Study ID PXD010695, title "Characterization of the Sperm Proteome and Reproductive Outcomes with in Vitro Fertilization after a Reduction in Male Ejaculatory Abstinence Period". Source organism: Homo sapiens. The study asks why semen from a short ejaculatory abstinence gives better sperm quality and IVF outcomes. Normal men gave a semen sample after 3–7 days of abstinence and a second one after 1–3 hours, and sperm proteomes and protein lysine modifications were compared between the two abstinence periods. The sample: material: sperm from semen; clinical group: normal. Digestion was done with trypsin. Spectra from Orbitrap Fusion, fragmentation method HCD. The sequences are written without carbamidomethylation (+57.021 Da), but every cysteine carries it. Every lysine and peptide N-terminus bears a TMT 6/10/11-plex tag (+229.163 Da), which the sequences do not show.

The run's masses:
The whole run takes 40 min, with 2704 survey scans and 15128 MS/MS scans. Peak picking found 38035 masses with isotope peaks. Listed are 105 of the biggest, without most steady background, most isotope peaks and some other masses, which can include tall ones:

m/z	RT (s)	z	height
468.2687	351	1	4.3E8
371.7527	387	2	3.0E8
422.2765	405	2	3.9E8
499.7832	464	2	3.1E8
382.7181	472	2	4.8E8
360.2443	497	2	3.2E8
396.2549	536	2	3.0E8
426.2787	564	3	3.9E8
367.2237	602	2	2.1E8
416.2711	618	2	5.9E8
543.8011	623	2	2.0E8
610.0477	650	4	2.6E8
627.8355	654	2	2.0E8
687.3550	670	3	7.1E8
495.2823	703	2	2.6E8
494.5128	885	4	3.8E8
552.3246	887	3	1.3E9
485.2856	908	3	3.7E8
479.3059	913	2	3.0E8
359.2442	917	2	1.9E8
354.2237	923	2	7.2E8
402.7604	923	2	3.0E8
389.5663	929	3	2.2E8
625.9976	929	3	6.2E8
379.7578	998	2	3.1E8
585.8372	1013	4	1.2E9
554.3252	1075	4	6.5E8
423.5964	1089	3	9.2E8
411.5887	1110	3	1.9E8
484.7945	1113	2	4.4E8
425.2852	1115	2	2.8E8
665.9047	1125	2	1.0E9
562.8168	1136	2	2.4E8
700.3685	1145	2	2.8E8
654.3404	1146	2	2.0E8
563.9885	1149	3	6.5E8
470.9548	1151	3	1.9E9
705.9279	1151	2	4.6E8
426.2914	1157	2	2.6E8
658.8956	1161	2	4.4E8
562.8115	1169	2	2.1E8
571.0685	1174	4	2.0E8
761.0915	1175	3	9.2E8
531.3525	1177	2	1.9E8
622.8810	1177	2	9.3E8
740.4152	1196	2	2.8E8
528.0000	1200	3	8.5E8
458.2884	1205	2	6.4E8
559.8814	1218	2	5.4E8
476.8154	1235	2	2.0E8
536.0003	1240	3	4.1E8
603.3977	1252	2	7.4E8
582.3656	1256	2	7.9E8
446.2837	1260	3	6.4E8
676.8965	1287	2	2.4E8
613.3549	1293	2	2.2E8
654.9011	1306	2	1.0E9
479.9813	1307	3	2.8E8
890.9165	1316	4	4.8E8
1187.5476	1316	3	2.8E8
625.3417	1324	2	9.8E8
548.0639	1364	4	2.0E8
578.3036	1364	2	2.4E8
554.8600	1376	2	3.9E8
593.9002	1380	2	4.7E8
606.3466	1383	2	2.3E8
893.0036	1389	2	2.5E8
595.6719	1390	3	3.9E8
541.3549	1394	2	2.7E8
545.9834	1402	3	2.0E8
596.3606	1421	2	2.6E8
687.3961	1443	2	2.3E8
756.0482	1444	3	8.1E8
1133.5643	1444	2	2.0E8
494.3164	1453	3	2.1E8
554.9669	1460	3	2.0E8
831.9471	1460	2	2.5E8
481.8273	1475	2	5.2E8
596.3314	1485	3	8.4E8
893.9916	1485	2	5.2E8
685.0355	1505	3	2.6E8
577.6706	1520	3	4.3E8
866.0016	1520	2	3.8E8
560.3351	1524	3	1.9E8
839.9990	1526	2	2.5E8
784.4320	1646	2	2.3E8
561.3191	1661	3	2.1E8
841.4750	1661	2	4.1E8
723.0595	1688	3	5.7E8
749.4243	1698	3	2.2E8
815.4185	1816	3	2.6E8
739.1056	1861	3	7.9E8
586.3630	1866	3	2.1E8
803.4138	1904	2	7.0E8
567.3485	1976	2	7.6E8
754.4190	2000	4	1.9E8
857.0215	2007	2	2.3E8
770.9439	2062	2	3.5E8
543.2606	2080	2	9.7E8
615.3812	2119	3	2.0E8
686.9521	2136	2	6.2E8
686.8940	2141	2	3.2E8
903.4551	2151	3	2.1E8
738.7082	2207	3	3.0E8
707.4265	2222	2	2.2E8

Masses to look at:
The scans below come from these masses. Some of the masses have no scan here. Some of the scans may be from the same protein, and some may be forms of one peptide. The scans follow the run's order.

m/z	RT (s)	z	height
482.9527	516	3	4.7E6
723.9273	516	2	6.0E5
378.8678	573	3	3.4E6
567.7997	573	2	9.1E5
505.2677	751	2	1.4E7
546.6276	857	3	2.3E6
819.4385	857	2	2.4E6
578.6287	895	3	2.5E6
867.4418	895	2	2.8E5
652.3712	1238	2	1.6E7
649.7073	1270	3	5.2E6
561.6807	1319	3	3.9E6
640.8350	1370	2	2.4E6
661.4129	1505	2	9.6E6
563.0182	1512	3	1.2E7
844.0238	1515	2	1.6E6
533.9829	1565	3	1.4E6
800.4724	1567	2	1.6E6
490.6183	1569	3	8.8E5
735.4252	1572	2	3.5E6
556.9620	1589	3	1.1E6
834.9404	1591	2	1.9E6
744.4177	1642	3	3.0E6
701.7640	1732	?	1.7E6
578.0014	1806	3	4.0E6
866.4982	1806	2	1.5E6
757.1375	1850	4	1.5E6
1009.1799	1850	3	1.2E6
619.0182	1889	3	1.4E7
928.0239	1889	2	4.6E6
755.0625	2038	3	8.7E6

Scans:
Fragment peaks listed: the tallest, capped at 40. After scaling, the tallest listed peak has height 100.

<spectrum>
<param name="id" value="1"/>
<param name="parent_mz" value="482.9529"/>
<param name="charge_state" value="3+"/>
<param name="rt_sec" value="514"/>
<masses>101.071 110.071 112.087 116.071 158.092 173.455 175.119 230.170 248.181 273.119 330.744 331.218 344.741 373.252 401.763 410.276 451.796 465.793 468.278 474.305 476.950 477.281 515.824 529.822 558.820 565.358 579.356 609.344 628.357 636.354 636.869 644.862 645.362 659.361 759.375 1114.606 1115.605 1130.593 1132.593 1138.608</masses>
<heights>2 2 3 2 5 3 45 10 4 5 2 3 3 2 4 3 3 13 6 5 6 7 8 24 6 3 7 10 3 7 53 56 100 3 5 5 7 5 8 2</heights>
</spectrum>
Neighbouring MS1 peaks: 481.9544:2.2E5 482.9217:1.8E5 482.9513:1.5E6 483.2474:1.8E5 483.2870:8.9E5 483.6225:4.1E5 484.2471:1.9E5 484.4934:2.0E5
Sequences that fit:
  TKGGQQVDR 99%
Peak labels: 175.12: y(1), 759.38: y(7), 558.82: y(8)++, 331.22: b(1), 344.74: b(2)++, 373.25: b(3)++, 401.76: b(4)++, 465.79: b(5)++, 529.82: b(6)++, 579.36: b(7)++, 636.87: b(8)++, 158.09: y(1)-NH3, 273.12: y(2)-NH3, 628.36: b(8)-NH3++, 476.95: precursor-H2O+++, 477.28: precursor-NH3+++, 101.07: Q immonium, 112.09: R-NH3 immonium, 230.17: intact tag

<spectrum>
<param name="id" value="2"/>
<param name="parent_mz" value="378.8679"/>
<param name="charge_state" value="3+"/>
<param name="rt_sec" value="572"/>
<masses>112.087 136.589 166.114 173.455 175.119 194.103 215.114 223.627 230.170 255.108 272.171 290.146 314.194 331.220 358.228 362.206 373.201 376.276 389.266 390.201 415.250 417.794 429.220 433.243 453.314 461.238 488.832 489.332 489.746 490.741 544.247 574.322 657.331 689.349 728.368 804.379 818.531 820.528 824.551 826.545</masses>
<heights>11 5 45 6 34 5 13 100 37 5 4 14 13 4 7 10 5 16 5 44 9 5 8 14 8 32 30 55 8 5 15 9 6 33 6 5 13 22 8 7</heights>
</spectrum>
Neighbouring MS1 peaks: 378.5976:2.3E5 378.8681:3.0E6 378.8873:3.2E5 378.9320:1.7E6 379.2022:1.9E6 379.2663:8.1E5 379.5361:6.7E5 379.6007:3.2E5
Sequences that fit:
  CALDDRR 99%
Peak labels: 175.12: y(1), 331.22: y(2), 166.11: y(2)++, 223.63: y(3)++, 373.20: y(6)++, 390.20: b(1), 461.24: b(2), 574.32: b(3), 689.35: b(4), 804.38: b(5), 314.19: y(2)-NH3, 429.22: y(3)-NH3, 215.11: y(3)-NH3++, 544.25: y(4)-NH3, 657.33: y(5)-NH3, 728.37: y(6)-NH3, 362.21: a(1), 433.24: a(2), 112.09: R-NH3 immonium, 230.17: intact tag

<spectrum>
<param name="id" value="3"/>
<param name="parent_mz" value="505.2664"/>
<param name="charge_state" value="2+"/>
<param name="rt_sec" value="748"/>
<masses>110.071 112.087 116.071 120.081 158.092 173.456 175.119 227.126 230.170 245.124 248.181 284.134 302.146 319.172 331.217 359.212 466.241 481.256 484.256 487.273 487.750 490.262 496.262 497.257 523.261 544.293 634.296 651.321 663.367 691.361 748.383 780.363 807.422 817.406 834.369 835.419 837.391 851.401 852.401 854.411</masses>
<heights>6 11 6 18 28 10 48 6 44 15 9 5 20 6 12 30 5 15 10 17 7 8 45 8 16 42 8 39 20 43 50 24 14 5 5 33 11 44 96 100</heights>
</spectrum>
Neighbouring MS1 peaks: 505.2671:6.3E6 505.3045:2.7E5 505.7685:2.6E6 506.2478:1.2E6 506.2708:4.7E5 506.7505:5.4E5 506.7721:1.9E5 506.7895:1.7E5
Sequences that fit:
  EQGFGSR 99%
Peak labels: 175.12: y(1), 319.17: y(3), 466.24: y(4), 523.26: y(5), 651.32: y(6), 359.21: b(1), 487.27: b(2), 544.29: b(3), 691.36: b(4), 748.38: b(5), 835.42: b(6), 158.09: y(1)-NH3, 245.12: y(2)-NH3, 302.15: y(3)-NH3, 634.30: y(6)-NH3, 817.41: b(6)-H2O, 331.22: a(1), 663.37: a(4), 807.42: a(6), 496.26: precursor-H2O++, 112.09: R-NH3 immonium, 120.08: F immonium, 230.17: intact tag

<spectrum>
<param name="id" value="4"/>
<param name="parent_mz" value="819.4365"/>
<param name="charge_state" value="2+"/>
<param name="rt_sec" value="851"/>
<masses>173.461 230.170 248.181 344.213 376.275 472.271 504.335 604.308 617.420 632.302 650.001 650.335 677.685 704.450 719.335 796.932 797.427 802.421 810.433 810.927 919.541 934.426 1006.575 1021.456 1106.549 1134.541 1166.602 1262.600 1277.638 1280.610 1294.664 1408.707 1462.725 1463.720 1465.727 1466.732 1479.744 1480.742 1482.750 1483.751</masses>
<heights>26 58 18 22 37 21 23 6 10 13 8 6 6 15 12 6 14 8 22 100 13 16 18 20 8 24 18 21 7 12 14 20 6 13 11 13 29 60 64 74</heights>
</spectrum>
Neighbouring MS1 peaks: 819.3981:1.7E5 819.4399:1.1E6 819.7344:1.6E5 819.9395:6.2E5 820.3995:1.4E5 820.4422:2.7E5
Sequences that fit:
  NQCSTNSLQK 99%
Peak labels: 376.28: y(1), 504.34: y(2), 617.42: y(3), 704.45: y(4), 919.54: y(6), 1006.58: y(7), 1166.60: y(8), 1294.66: y(9), 344.21: b(1), 472.27: b(2), 632.30: b(3), 719.34: b(4), 934.43: b(6), 1021.46: b(7), 1134.54: b(8), 1262.60: b(9), 1277.64: y(9)-NH3, 604.31: a(3), 1106.55: a(8), 810.43: precursor-H2O++, 810.93: precursor-NH3++, 230.17: intact tag

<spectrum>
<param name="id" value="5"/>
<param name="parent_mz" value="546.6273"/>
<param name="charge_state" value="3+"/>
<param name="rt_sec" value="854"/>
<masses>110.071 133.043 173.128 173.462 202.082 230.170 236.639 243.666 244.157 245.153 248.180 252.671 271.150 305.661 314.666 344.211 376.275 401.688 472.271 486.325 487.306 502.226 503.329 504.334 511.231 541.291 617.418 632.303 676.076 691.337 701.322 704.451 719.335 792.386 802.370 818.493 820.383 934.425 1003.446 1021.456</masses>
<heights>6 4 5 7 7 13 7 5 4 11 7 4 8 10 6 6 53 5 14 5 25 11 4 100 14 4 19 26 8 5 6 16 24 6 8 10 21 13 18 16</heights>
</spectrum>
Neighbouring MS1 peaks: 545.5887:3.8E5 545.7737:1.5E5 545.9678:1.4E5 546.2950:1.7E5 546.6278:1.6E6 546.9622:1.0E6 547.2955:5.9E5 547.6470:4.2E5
The same neutral mass as scan 4, at another charge and at about the same time. The peaks in common include that scan's b(3), b(4), b(6), b(7), y(1), y(2), y(3) and y(4).
Sequences that fit:
  NQCSTNSLQK 99%
Peak labels: 376.28: y(1), 504.33: y(2), 252.67: y(2)++, 617.42: y(3), 704.45: y(4), 818.49: y(5), 344.21: b(1), 472.27: b(2), 632.30: b(3), 719.34: b(4), 820.38: b(5), 934.43: b(6), 1021.46: b(7), 486.33: y(2)-H2O, 487.31: y(2)-NH3, 244.16: y(2)-NH3++, 701.32: b(4)-H2O, 802.37: b(5)-H2O, 1003.45: b(7)-H2O, 691.34: a(4), 792.39: a(5), 202.08: internal NS, 133.04: C(cam) immonium, 230.17: intact tag

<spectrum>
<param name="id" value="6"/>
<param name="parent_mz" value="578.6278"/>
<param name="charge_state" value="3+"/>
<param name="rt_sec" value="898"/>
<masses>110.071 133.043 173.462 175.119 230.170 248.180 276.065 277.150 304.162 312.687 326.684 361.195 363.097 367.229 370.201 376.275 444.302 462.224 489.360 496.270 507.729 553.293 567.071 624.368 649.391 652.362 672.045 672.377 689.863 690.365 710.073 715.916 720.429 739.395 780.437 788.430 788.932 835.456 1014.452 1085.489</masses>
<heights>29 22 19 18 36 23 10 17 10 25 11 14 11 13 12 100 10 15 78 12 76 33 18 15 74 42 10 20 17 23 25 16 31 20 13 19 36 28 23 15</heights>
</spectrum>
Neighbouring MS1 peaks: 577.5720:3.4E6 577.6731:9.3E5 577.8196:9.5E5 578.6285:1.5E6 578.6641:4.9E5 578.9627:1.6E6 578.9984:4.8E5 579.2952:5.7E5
Sequences that fit:
  HEGVSCDACLK 99%
Peak labels: 376.28: y(1), 489.36: y(2), 649.39: y(3), 720.43: y(4), 835.46: y(5), 367.23: b(1), 496.27: b(2), 553.29: b(3), 277.15: b(3)++, 652.36: b(4), 326.68: b(4)++, 739.40: b(5), 370.20: b(5)++, 1014.45: b(7), 507.73: b(7)++, 1085.49: b(8), 361.20: b(5)-H2O++, 624.37: a(4), 276.07: internal CD, 363.10: internal SCD, 110.07: H immonium, 133.04: C(cam) immonium, 230.17: intact tag

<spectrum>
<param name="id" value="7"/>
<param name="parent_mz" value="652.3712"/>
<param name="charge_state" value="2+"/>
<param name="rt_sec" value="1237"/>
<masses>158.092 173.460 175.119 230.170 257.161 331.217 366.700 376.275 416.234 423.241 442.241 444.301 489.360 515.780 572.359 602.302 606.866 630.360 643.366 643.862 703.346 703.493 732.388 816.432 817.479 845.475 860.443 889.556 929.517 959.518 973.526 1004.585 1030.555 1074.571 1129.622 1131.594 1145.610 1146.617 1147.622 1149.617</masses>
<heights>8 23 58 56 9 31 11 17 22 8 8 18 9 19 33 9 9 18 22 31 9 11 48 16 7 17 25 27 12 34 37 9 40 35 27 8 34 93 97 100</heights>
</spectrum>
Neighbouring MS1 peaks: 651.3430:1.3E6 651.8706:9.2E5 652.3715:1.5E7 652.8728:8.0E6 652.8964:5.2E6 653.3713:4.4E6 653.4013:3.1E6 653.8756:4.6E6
Sequences that fit:
  TLQCLNAVR 99%
Peak labels: 175.12: y(1), 860.44: y(7), 973.53: y(8), 331.22: b(1), 444.30: b(2), 572.36: b(3), 732.39: b(4), 845.48: b(5), 959.52: b(6), 1030.56: b(7), 1129.62: b(8), 158.09: y(1)-NH3, 257.16: y(2)-NH3, 442.24: y(4)-NH3, 817.48: a(5), 643.37: precursor-H2O++, 643.86: precursor-NH3++, 230.17: intact tag
Likely interfering peptide: ADGETILK/2 at m/z 652.90, with 376.28: y(1), 416.23: b(2), 489.36: y(2), 602.30: b(4), 703.35: b(5), 703.49: y(4), 816.43: b(6), 889.56: y(6), 929.52: b(7), 1004.59: y(7)

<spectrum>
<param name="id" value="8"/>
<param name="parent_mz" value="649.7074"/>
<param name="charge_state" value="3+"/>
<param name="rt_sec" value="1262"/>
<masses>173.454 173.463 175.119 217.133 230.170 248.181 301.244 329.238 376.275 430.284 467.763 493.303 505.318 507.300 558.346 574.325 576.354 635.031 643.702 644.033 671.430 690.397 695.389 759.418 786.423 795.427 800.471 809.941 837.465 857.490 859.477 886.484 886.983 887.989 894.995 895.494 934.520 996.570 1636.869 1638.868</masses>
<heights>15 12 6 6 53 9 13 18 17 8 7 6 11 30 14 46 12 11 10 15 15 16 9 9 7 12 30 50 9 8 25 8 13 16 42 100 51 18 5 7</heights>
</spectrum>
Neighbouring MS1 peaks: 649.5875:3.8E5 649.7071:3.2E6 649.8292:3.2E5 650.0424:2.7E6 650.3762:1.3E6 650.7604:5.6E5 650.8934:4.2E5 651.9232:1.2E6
Sequences that fit:
  VTQLEGRPFNAEK 99%
Peak labels: 376.28: y(1), 505.32: y(2), 576.35: y(3), 690.40: y(4), 837.47: y(5), 934.52: y(6), 467.76: y(6)++, 574.33: y(8)++, 695.39: y(10)++, 759.42: y(11)++, 809.94: y(12)++, 329.24: b(1), 430.28: b(2), 558.35: b(3), 671.43: b(4), 800.47: b(5), 857.49: b(6), 507.30: b(7)++, 786.42: b(12)++, 996.57: b(7)-NH3, 301.24: a(1), 643.70: precursor-H2O+++, 644.03: precursor-NH3+++, 230.17: intact tag

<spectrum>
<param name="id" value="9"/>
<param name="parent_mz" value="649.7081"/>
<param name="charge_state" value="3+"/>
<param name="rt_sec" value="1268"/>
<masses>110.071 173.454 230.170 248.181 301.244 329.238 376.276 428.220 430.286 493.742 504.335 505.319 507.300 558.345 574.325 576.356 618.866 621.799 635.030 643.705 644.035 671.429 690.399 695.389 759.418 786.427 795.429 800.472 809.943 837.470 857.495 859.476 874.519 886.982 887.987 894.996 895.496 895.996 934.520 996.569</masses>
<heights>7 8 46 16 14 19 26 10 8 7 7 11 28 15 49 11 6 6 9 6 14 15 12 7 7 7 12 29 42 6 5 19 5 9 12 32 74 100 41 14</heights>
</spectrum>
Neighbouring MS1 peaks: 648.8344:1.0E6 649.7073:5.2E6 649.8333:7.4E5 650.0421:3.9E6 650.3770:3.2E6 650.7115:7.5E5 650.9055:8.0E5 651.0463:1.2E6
The same precursor as scan 8 and at about the same time. Recurring here: scan 8's y(3), y(4), y(5), y(6), y(8)++, y(10)++, y(11)++ and y(12)++.
Sequences that fit:
  VTQLEGRPFNAEK 99%
Peak labels: 376.28: y(1), 505.32: y(2), 576.36: y(3), 690.40: y(4), 837.47: y(5), 934.52: y(6), 574.33: y(8)++, 695.39: y(10)++, 759.42: y(11)++, 809.94: y(12)++, 329.24: b(1), 430.29: b(2), 558.35: b(3), 671.43: b(4), 800.47: b(5), 857.50: b(6), 507.30: b(7)++, 786.43: b(12)++, 996.57: b(7)-NH3, 301.24: a(1), 643.71: precursor-H2O+++, 644.04: precursor-NH3+++, 230.17: intact tag

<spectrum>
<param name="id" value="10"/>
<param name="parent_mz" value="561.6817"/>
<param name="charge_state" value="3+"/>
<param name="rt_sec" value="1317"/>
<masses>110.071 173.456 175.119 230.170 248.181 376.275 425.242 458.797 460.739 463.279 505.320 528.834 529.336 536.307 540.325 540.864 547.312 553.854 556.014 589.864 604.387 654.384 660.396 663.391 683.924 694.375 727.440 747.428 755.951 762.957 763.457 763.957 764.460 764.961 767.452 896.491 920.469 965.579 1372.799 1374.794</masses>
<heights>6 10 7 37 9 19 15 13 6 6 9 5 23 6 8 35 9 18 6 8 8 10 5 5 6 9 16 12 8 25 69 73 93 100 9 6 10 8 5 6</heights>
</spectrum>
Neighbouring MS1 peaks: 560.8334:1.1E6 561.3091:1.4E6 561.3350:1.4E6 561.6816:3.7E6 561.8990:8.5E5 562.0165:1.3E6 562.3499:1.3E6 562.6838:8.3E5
Sequences that fit:
  SLKEYVEK 90%
Peak labels: 376.28: y(1), 505.32: y(2), 604.39: y(3), 767.45: y(4), 896.49: y(5), 683.92: y(7)++, 458.80: b(4)++, 540.33: b(5)++, 589.86: b(6)++, 654.38: b(7)++, 230.17: intact tag

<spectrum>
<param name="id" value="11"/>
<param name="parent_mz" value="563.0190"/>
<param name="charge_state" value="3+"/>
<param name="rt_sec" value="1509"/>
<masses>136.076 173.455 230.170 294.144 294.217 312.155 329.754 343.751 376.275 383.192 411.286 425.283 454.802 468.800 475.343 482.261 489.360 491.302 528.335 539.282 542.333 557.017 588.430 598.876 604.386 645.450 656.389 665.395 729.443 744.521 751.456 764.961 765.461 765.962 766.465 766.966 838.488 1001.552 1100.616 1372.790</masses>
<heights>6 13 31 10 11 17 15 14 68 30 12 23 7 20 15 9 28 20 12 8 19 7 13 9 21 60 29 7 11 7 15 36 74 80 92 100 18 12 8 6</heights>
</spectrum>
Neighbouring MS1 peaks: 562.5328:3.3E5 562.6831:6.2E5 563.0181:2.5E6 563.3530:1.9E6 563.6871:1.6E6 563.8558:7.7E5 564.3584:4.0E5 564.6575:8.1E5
Sequences that fit:
  KVYSFLDK 99%
Peak labels: 376.28: y(1), 491.30: y(2), 604.39: y(3), 751.46: y(4), 838.49: y(5), 1001.55: y(6), 1100.62: y(7), 294.22: b(1)++, 343.75: b(2)++, 425.28: b(3)++, 468.80: b(4)++, 542.33: b(5)++, 598.88: b(6)++, 656.39: b(7)++, 557.02: precursor-H2O+++, 136.08: Y immonium, 230.17: intact tag

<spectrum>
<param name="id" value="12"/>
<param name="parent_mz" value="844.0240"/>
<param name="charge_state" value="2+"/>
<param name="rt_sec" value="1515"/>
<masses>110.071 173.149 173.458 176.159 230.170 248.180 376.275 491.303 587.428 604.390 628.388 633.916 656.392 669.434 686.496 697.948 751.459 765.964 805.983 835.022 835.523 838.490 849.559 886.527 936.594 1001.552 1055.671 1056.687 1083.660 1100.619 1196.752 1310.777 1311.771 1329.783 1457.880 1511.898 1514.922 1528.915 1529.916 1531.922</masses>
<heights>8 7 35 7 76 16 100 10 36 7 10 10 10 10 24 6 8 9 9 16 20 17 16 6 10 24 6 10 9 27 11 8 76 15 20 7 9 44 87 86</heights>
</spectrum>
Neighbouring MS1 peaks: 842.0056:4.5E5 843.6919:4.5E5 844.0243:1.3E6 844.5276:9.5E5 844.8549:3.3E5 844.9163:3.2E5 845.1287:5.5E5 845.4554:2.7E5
The same neutral mass as scan 11, at another charge and at about the same time. The peaks in common include that scan's b(7)++, y(1), y(2), y(3), y(4), y(5), y(6) and y(7).
Sequences that fit:
  KVYSFLDK 99%
Peak labels: 376.28: y(1), 491.30: y(2), 604.39: y(3), 751.46: y(4), 838.49: y(5), 1001.55: y(6), 1100.62: y(7), 587.43: b(1), 686.50: b(2), 849.56: b(3), 936.59: b(4), 1083.66: b(5), 1196.75: b(6), 1311.77: b(7), 656.39: b(7)++, 1055.67: a(5), 835.02: precursor-H2O++, 230.17: intact tag, 835.52: precursor-H2O++ isotope

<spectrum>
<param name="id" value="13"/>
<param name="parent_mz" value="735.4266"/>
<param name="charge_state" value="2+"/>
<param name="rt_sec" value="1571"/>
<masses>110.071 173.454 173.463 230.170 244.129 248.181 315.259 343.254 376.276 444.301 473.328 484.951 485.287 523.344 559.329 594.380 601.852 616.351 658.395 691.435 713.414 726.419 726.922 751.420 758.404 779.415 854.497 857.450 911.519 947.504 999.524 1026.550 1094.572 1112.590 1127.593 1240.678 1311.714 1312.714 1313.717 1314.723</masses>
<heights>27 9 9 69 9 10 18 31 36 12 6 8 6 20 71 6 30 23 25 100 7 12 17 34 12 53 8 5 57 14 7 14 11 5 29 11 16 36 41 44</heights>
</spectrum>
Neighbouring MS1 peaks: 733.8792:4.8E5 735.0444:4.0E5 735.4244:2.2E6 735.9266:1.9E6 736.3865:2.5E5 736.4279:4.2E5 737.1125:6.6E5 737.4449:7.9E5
Sequences that fit:
  LTDGYPAFK 99%
Peak labels: 376.28: y(1), 523.34: y(2), 594.38: y(3), 691.44: y(4), 854.50: y(5), 911.52: y(6), 1026.55: y(7), 1127.59: y(8), 343.25: b(1), 444.30: b(2), 559.33: b(3), 616.35: b(4), 779.42: b(5), 947.50: b(7), 1094.57: b(8), 315.26: a(1), 751.42: a(5), 726.42: precursor-H2O++, 230.17: intact tag, 726.92: precursor-H2O++ isotope

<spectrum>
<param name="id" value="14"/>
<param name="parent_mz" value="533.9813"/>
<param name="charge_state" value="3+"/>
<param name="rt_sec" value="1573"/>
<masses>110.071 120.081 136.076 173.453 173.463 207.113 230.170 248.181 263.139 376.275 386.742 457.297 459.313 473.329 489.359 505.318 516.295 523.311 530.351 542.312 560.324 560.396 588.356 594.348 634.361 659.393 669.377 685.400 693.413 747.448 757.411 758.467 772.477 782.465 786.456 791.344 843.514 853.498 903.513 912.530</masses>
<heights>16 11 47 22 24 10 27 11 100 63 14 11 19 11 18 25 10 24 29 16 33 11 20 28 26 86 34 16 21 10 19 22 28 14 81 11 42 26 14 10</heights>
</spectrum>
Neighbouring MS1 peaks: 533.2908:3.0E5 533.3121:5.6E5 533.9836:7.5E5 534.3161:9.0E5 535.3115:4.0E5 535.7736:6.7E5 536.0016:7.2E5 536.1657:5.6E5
Sequences that fit:
  SAATVLAYAM[Oxidation]K 90%
Peak labels: 376.28: y(1), 523.31: y(2), 594.35: y(3), 757.41: y(4), 560.32: b(4), 659.39: b(5), 772.48: b(6), 843.51: b(7), 459.31: y(2)-CH4SO, 530.35: y(3)-CH4SO, 693.41: y(4)-CH4SO, 542.31: b(4)-H2O, 136.08: Y immonium, 230.17: intact tag

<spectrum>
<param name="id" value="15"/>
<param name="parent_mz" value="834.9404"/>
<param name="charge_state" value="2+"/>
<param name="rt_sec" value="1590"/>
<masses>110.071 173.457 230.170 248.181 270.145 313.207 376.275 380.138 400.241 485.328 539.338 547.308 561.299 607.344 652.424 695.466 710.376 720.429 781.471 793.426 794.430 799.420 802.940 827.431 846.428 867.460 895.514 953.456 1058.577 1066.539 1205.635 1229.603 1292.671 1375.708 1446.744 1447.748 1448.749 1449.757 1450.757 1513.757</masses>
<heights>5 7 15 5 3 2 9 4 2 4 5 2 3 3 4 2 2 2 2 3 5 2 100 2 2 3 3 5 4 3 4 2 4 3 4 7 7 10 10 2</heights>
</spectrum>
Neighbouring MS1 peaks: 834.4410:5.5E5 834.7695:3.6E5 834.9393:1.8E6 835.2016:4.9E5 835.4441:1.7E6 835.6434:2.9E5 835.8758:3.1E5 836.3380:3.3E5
Sequences that fit:
  M[Oxidation]SFYNELYK 90%
Peak labels: 376.28: y(1), 539.34: y(2), 652.42: y(3), 781.47: y(4), 895.51: y(5), 1058.58: y(6), 1205.64: y(7), 1292.67: y(8), 400.24: b(2)-CH4SO, 547.31: b(3)-CH4SO, 710.38: b(4)-CH4SO, 953.46: b(6)-CH4SO, 1066.54: b(7)-CH4SO, 1229.60: b(8)-CH4SO, 802.94: precursor-CH4SO++, 230.17: intact tag

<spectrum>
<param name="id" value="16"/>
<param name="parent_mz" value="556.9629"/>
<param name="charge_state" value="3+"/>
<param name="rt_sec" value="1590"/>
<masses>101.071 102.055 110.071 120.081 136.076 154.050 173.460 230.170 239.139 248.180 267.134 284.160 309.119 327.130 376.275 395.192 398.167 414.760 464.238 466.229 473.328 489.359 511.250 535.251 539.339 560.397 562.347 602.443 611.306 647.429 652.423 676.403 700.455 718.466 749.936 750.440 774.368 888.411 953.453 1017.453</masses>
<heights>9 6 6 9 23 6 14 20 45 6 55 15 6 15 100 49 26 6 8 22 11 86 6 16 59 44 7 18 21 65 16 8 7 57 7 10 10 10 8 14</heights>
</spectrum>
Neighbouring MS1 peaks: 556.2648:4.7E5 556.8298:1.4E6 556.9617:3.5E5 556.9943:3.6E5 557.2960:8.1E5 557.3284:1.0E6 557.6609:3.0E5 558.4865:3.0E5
Same neutral mass as scan 15, in a different charge state and at about the same time. Shared peaks include scan 15's y(1), y(2) and y(3).
Sequences that fit:
  M[Oxidation]SFYNELYK 99%
Peak labels: 376.28: y(1), 539.34: y(2), 652.42: y(3), 464.24: b(2), 611.31: b(3), 774.37: b(4), 888.41: b(5), 1017.45: b(6), 953.45: b(6)-CH4SO, 102.06: E immonium, 120.08: F immonium, 136.08: Y immonium, 230.17: intact tag

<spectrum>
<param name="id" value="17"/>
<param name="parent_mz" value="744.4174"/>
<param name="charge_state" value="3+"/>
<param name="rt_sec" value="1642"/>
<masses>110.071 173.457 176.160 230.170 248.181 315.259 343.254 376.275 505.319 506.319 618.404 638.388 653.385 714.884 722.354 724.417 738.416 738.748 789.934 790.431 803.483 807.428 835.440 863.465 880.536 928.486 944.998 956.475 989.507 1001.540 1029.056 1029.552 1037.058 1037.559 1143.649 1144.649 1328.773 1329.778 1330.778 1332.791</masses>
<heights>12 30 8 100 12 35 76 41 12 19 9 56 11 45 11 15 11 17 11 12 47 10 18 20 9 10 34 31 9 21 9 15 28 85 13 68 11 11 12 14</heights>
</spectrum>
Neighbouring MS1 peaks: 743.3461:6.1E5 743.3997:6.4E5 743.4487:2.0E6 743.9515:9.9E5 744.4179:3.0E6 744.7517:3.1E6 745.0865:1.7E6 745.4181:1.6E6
Sequences that fit:
  LYFMGDKDGQLEK 99%
Peak labels: 376.28: y(1), 505.32: y(2), 618.40: y(3), 803.48: y(5), 638.39: y(7)++, 724.42: y(9)++, 789.93: y(10)++, 863.47: y(11)++, 945.00: y(12)++, 343.25: b(1), 506.32: b(2), 653.39: b(3), 956.48: b(6), 714.88: b(8)++, 807.43: b(10)++, 928.49: b(12)++, 315.26: a(1), 738.42: precursor-H2O+++, 738.75: precursor-NH3+++, 230.17: intact tag, 790.43: y(10)++ isotope

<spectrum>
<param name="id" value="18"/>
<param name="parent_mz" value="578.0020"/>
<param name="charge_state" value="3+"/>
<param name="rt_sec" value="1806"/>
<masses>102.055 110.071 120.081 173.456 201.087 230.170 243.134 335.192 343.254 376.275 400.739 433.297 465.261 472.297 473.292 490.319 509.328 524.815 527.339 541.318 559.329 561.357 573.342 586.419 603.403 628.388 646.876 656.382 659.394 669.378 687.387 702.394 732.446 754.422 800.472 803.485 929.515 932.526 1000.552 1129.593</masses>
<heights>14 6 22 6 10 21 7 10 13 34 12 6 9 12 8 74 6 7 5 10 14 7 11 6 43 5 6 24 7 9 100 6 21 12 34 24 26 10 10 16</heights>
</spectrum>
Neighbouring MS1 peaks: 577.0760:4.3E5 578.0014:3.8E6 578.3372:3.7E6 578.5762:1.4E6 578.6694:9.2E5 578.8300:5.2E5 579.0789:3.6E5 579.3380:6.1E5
Sequences that fit:
  ELSQIEAELNK 95%
Peak labels: 376.28: y(1), 490.32: y(2), 603.40: y(3), 732.45: y(4), 803.49: y(5), 932.53: y(6), 472.30: b(2), 559.33: b(3), 687.39: b(4), 800.47: b(5), 929.52: b(6), 1000.55: b(7), 1129.59: b(8), 473.29: y(2)-NH3, 541.32: b(3)-H2O, 669.38: b(4)-H2O, 659.39: a(4), 201.09: internal EA, 243.13: internal IE, 102.06: E immonium, 230.17: intact tag

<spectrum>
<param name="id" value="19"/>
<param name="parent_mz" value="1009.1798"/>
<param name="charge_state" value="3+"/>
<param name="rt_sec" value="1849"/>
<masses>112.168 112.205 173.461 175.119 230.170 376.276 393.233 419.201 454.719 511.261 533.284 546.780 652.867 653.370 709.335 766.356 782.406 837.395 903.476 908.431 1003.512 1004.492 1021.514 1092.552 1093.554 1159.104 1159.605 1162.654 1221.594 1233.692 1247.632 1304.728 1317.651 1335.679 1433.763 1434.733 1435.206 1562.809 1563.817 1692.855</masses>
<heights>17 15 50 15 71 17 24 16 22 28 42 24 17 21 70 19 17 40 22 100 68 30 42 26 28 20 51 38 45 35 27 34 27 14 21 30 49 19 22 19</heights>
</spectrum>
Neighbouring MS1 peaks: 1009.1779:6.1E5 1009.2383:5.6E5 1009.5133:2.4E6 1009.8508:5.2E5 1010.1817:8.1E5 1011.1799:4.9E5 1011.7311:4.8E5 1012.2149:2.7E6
Sequences that fit:
  YSNDGAALAELEEQ[Deamidated]AASANKPNFR 99%
Peak labels: 175.12: y(1), 533.28: y(4), 1162.65: y(8), 1233.69: y(9), 1304.73: y(10), 652.87: y(10)++, 1433.76: y(11), 1562.81: y(12), 1159.10: y(20)++, 393.23: b(1), 709.34: b(4), 766.36: b(5), 837.40: b(6), 908.43: b(7), 1021.51: b(8), 1092.55: b(9), 1221.59: b(10), 419.20: y(3)-NH3, 1004.49: b(8)-NH3, 1317.65: b(11)-NH3, 1003.51: precursor-NH3+++, 230.17: intact tag, 653.37: y(10)++ isotope, 1093.55: b(9) isotope, 1159.61: y(20)++ isotope, 1563.82: y(12) isotope

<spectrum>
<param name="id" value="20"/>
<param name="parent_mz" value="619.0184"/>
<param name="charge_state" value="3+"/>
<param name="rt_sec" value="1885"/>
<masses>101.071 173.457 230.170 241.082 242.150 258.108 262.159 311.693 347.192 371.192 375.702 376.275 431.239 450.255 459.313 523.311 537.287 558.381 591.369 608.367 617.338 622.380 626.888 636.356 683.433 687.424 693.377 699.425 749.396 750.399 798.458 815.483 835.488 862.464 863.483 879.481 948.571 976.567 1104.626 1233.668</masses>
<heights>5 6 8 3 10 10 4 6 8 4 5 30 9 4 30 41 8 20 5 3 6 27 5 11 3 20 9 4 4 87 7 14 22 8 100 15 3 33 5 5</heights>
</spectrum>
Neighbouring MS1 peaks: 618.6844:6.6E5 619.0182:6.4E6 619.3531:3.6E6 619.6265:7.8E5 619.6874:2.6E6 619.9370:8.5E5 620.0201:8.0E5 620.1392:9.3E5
Sequences that fit:
  GYSVGGLLQEVM[Oxidation]K 99%
Peak labels: 376.28: y(1), 523.31: y(2), 262.16: y(2)++, 622.38: y(3), 311.69: y(3)++, 879.48: y(5), 450.26: b(2), 537.29: b(3), 636.36: b(4), 693.38: b(5), 750.40: b(6), 863.48: b(7), 976.57: b(8), 1104.63: b(9), 1233.67: b(10), 459.31: y(2)-CH4SO, 558.38: y(3)-CH4SO, 687.42: y(4)-CH4SO, 815.48: y(5)-CH4SO, 431.24: y(5)-H2O++, 835.49: a(7), 948.57: a(8), 242.15: internal LQ, 258.11: internal QE, 371.19: internal LQE, 101.07: Q immonium, 230.17: intact tag

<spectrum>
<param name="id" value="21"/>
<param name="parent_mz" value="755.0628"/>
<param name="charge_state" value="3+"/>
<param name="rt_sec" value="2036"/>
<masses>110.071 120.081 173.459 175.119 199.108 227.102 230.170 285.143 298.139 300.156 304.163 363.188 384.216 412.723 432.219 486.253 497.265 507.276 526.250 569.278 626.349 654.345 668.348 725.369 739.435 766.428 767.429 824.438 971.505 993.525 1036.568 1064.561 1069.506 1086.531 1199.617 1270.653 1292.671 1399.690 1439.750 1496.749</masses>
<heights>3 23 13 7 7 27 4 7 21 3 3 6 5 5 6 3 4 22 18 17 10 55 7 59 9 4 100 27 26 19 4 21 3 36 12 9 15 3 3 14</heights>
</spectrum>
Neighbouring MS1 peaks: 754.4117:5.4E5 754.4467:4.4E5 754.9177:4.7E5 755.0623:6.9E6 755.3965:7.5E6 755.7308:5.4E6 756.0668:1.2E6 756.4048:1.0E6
Sequences that fit:
  YNFLPEALDFVGVHQER 99%
Peak labels: 175.12: y(1), 304.16: y(2), 432.22: y(3), 569.28: y(4), 285.14: y(4)++, 668.35: y(5), 725.37: y(6), 363.19: y(6)++, 824.44: y(7), 412.72: y(7)++, 971.51: y(8), 486.25: y(8)++, 1086.53: y(9), 1199.62: y(10), 1270.65: y(11), 1399.69: y(12), 1496.75: y(13), 507.28: b(2), 654.35: b(3), 767.43: b(4), 993.53: b(6), 1064.56: b(7), 1292.67: b(9), 1439.75: b(10), 1069.51: y(9)-NH3, 626.35: a(3), 739.44: a(4), 1036.57: a(7), 199.11: internal PE-CO, 227.10: internal PE, 298.14: internal PEA, 300.16: internal ALD, 526.25: internal PEALD, 110.07: H immonium, 120.08: F immonium, 230.17: intact tag

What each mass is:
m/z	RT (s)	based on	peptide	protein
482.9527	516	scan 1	TKGGQQVDR	SSH3
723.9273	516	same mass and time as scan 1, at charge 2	TKGGQQVDR	SSH3
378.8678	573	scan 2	CALDDRR	NUP188
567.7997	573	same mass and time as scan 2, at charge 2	CALDDRR	NUP188
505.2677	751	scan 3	EQGFGSR	NUP188
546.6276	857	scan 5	NQCSTNSLQK	AKAP4
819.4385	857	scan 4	NQCSTNSLQK	AKAP4
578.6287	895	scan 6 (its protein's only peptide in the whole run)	HEGVSCDACLK	KCMF1 (rests on one peptide)
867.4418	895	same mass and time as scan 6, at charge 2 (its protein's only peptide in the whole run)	HEGVSCDACLK	KCMF1 (rests on one peptide)
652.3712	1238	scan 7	TLQCLNAVR	NUP188
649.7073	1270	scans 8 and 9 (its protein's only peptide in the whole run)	VTQLEGRPFNAEK	PRSS55 (rests on one peptide)
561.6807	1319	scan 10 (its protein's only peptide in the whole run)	SLKEYVEK	IZUMO3 (rests on one peptide)
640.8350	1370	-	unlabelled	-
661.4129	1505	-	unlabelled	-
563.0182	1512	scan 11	KVYSFLDK	NUP188
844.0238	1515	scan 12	KVYSFLDK	NUP188
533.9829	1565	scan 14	SAATVLAYAM[Oxidation]K	SSH3
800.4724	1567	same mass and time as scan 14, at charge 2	SAATVLAYAM[Oxidation]K	SSH3
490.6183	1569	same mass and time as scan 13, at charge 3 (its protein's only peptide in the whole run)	LTDGYPAFK	SPMIP9 (rests on one peptide)
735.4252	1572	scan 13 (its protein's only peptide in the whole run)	LTDGYPAFK	SPMIP9 (rests on one peptide)
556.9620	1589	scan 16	M[Oxidation]SFYNELYK	NUP188
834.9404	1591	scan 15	M[Oxidation]SFYNELYK	NUP188
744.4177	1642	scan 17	LYFMGDKDGQLEK	AKAP4
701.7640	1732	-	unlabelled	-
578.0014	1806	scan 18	ELSQIEAELNK	NUP188
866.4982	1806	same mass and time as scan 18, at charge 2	ELSQIEAELNK	NUP188
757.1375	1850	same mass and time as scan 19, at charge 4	YSNDGAALAELEEQ[Deamidated]AASANKPNFR	AKAP4
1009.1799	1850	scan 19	YSNDGAALAELEEQ[Deamidated]AASANKPNFR	AKAP4
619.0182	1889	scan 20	GYSVGGLLQEVM[Oxidation]K	AKAP4
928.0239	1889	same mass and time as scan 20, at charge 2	GYSVGGLLQEVM[Oxidation]K	AKAP4
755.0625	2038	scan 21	YNFLPEALDFVGVHQER	NUP188

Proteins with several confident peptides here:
- Scans 1 and 14: 2 peptides of Protein phosphatase Slingshot homolog 3 (SSH3, Q8TE77). These scans cover residues 420-430 and 583-591 of its 659 residues.
- Scans 2, 3, 7, 11, 12, 15, 16, 18 and 21: 7 peptides of Nucleoporin NUP188 (NUP188, Q5SRE5). These scans cover residues 28-38, 241-247, 285-291, 463-479 and 1413-1438 of its 1749 residues.
- Scans 4, 5, 17, 19 and 20: 4 peptides of A-kinase anchor protein 4 (AKAP4, Q5JQC9). These scans cover residues 714-737, 763-772, 791-803 and 815-827 of its 854 residues.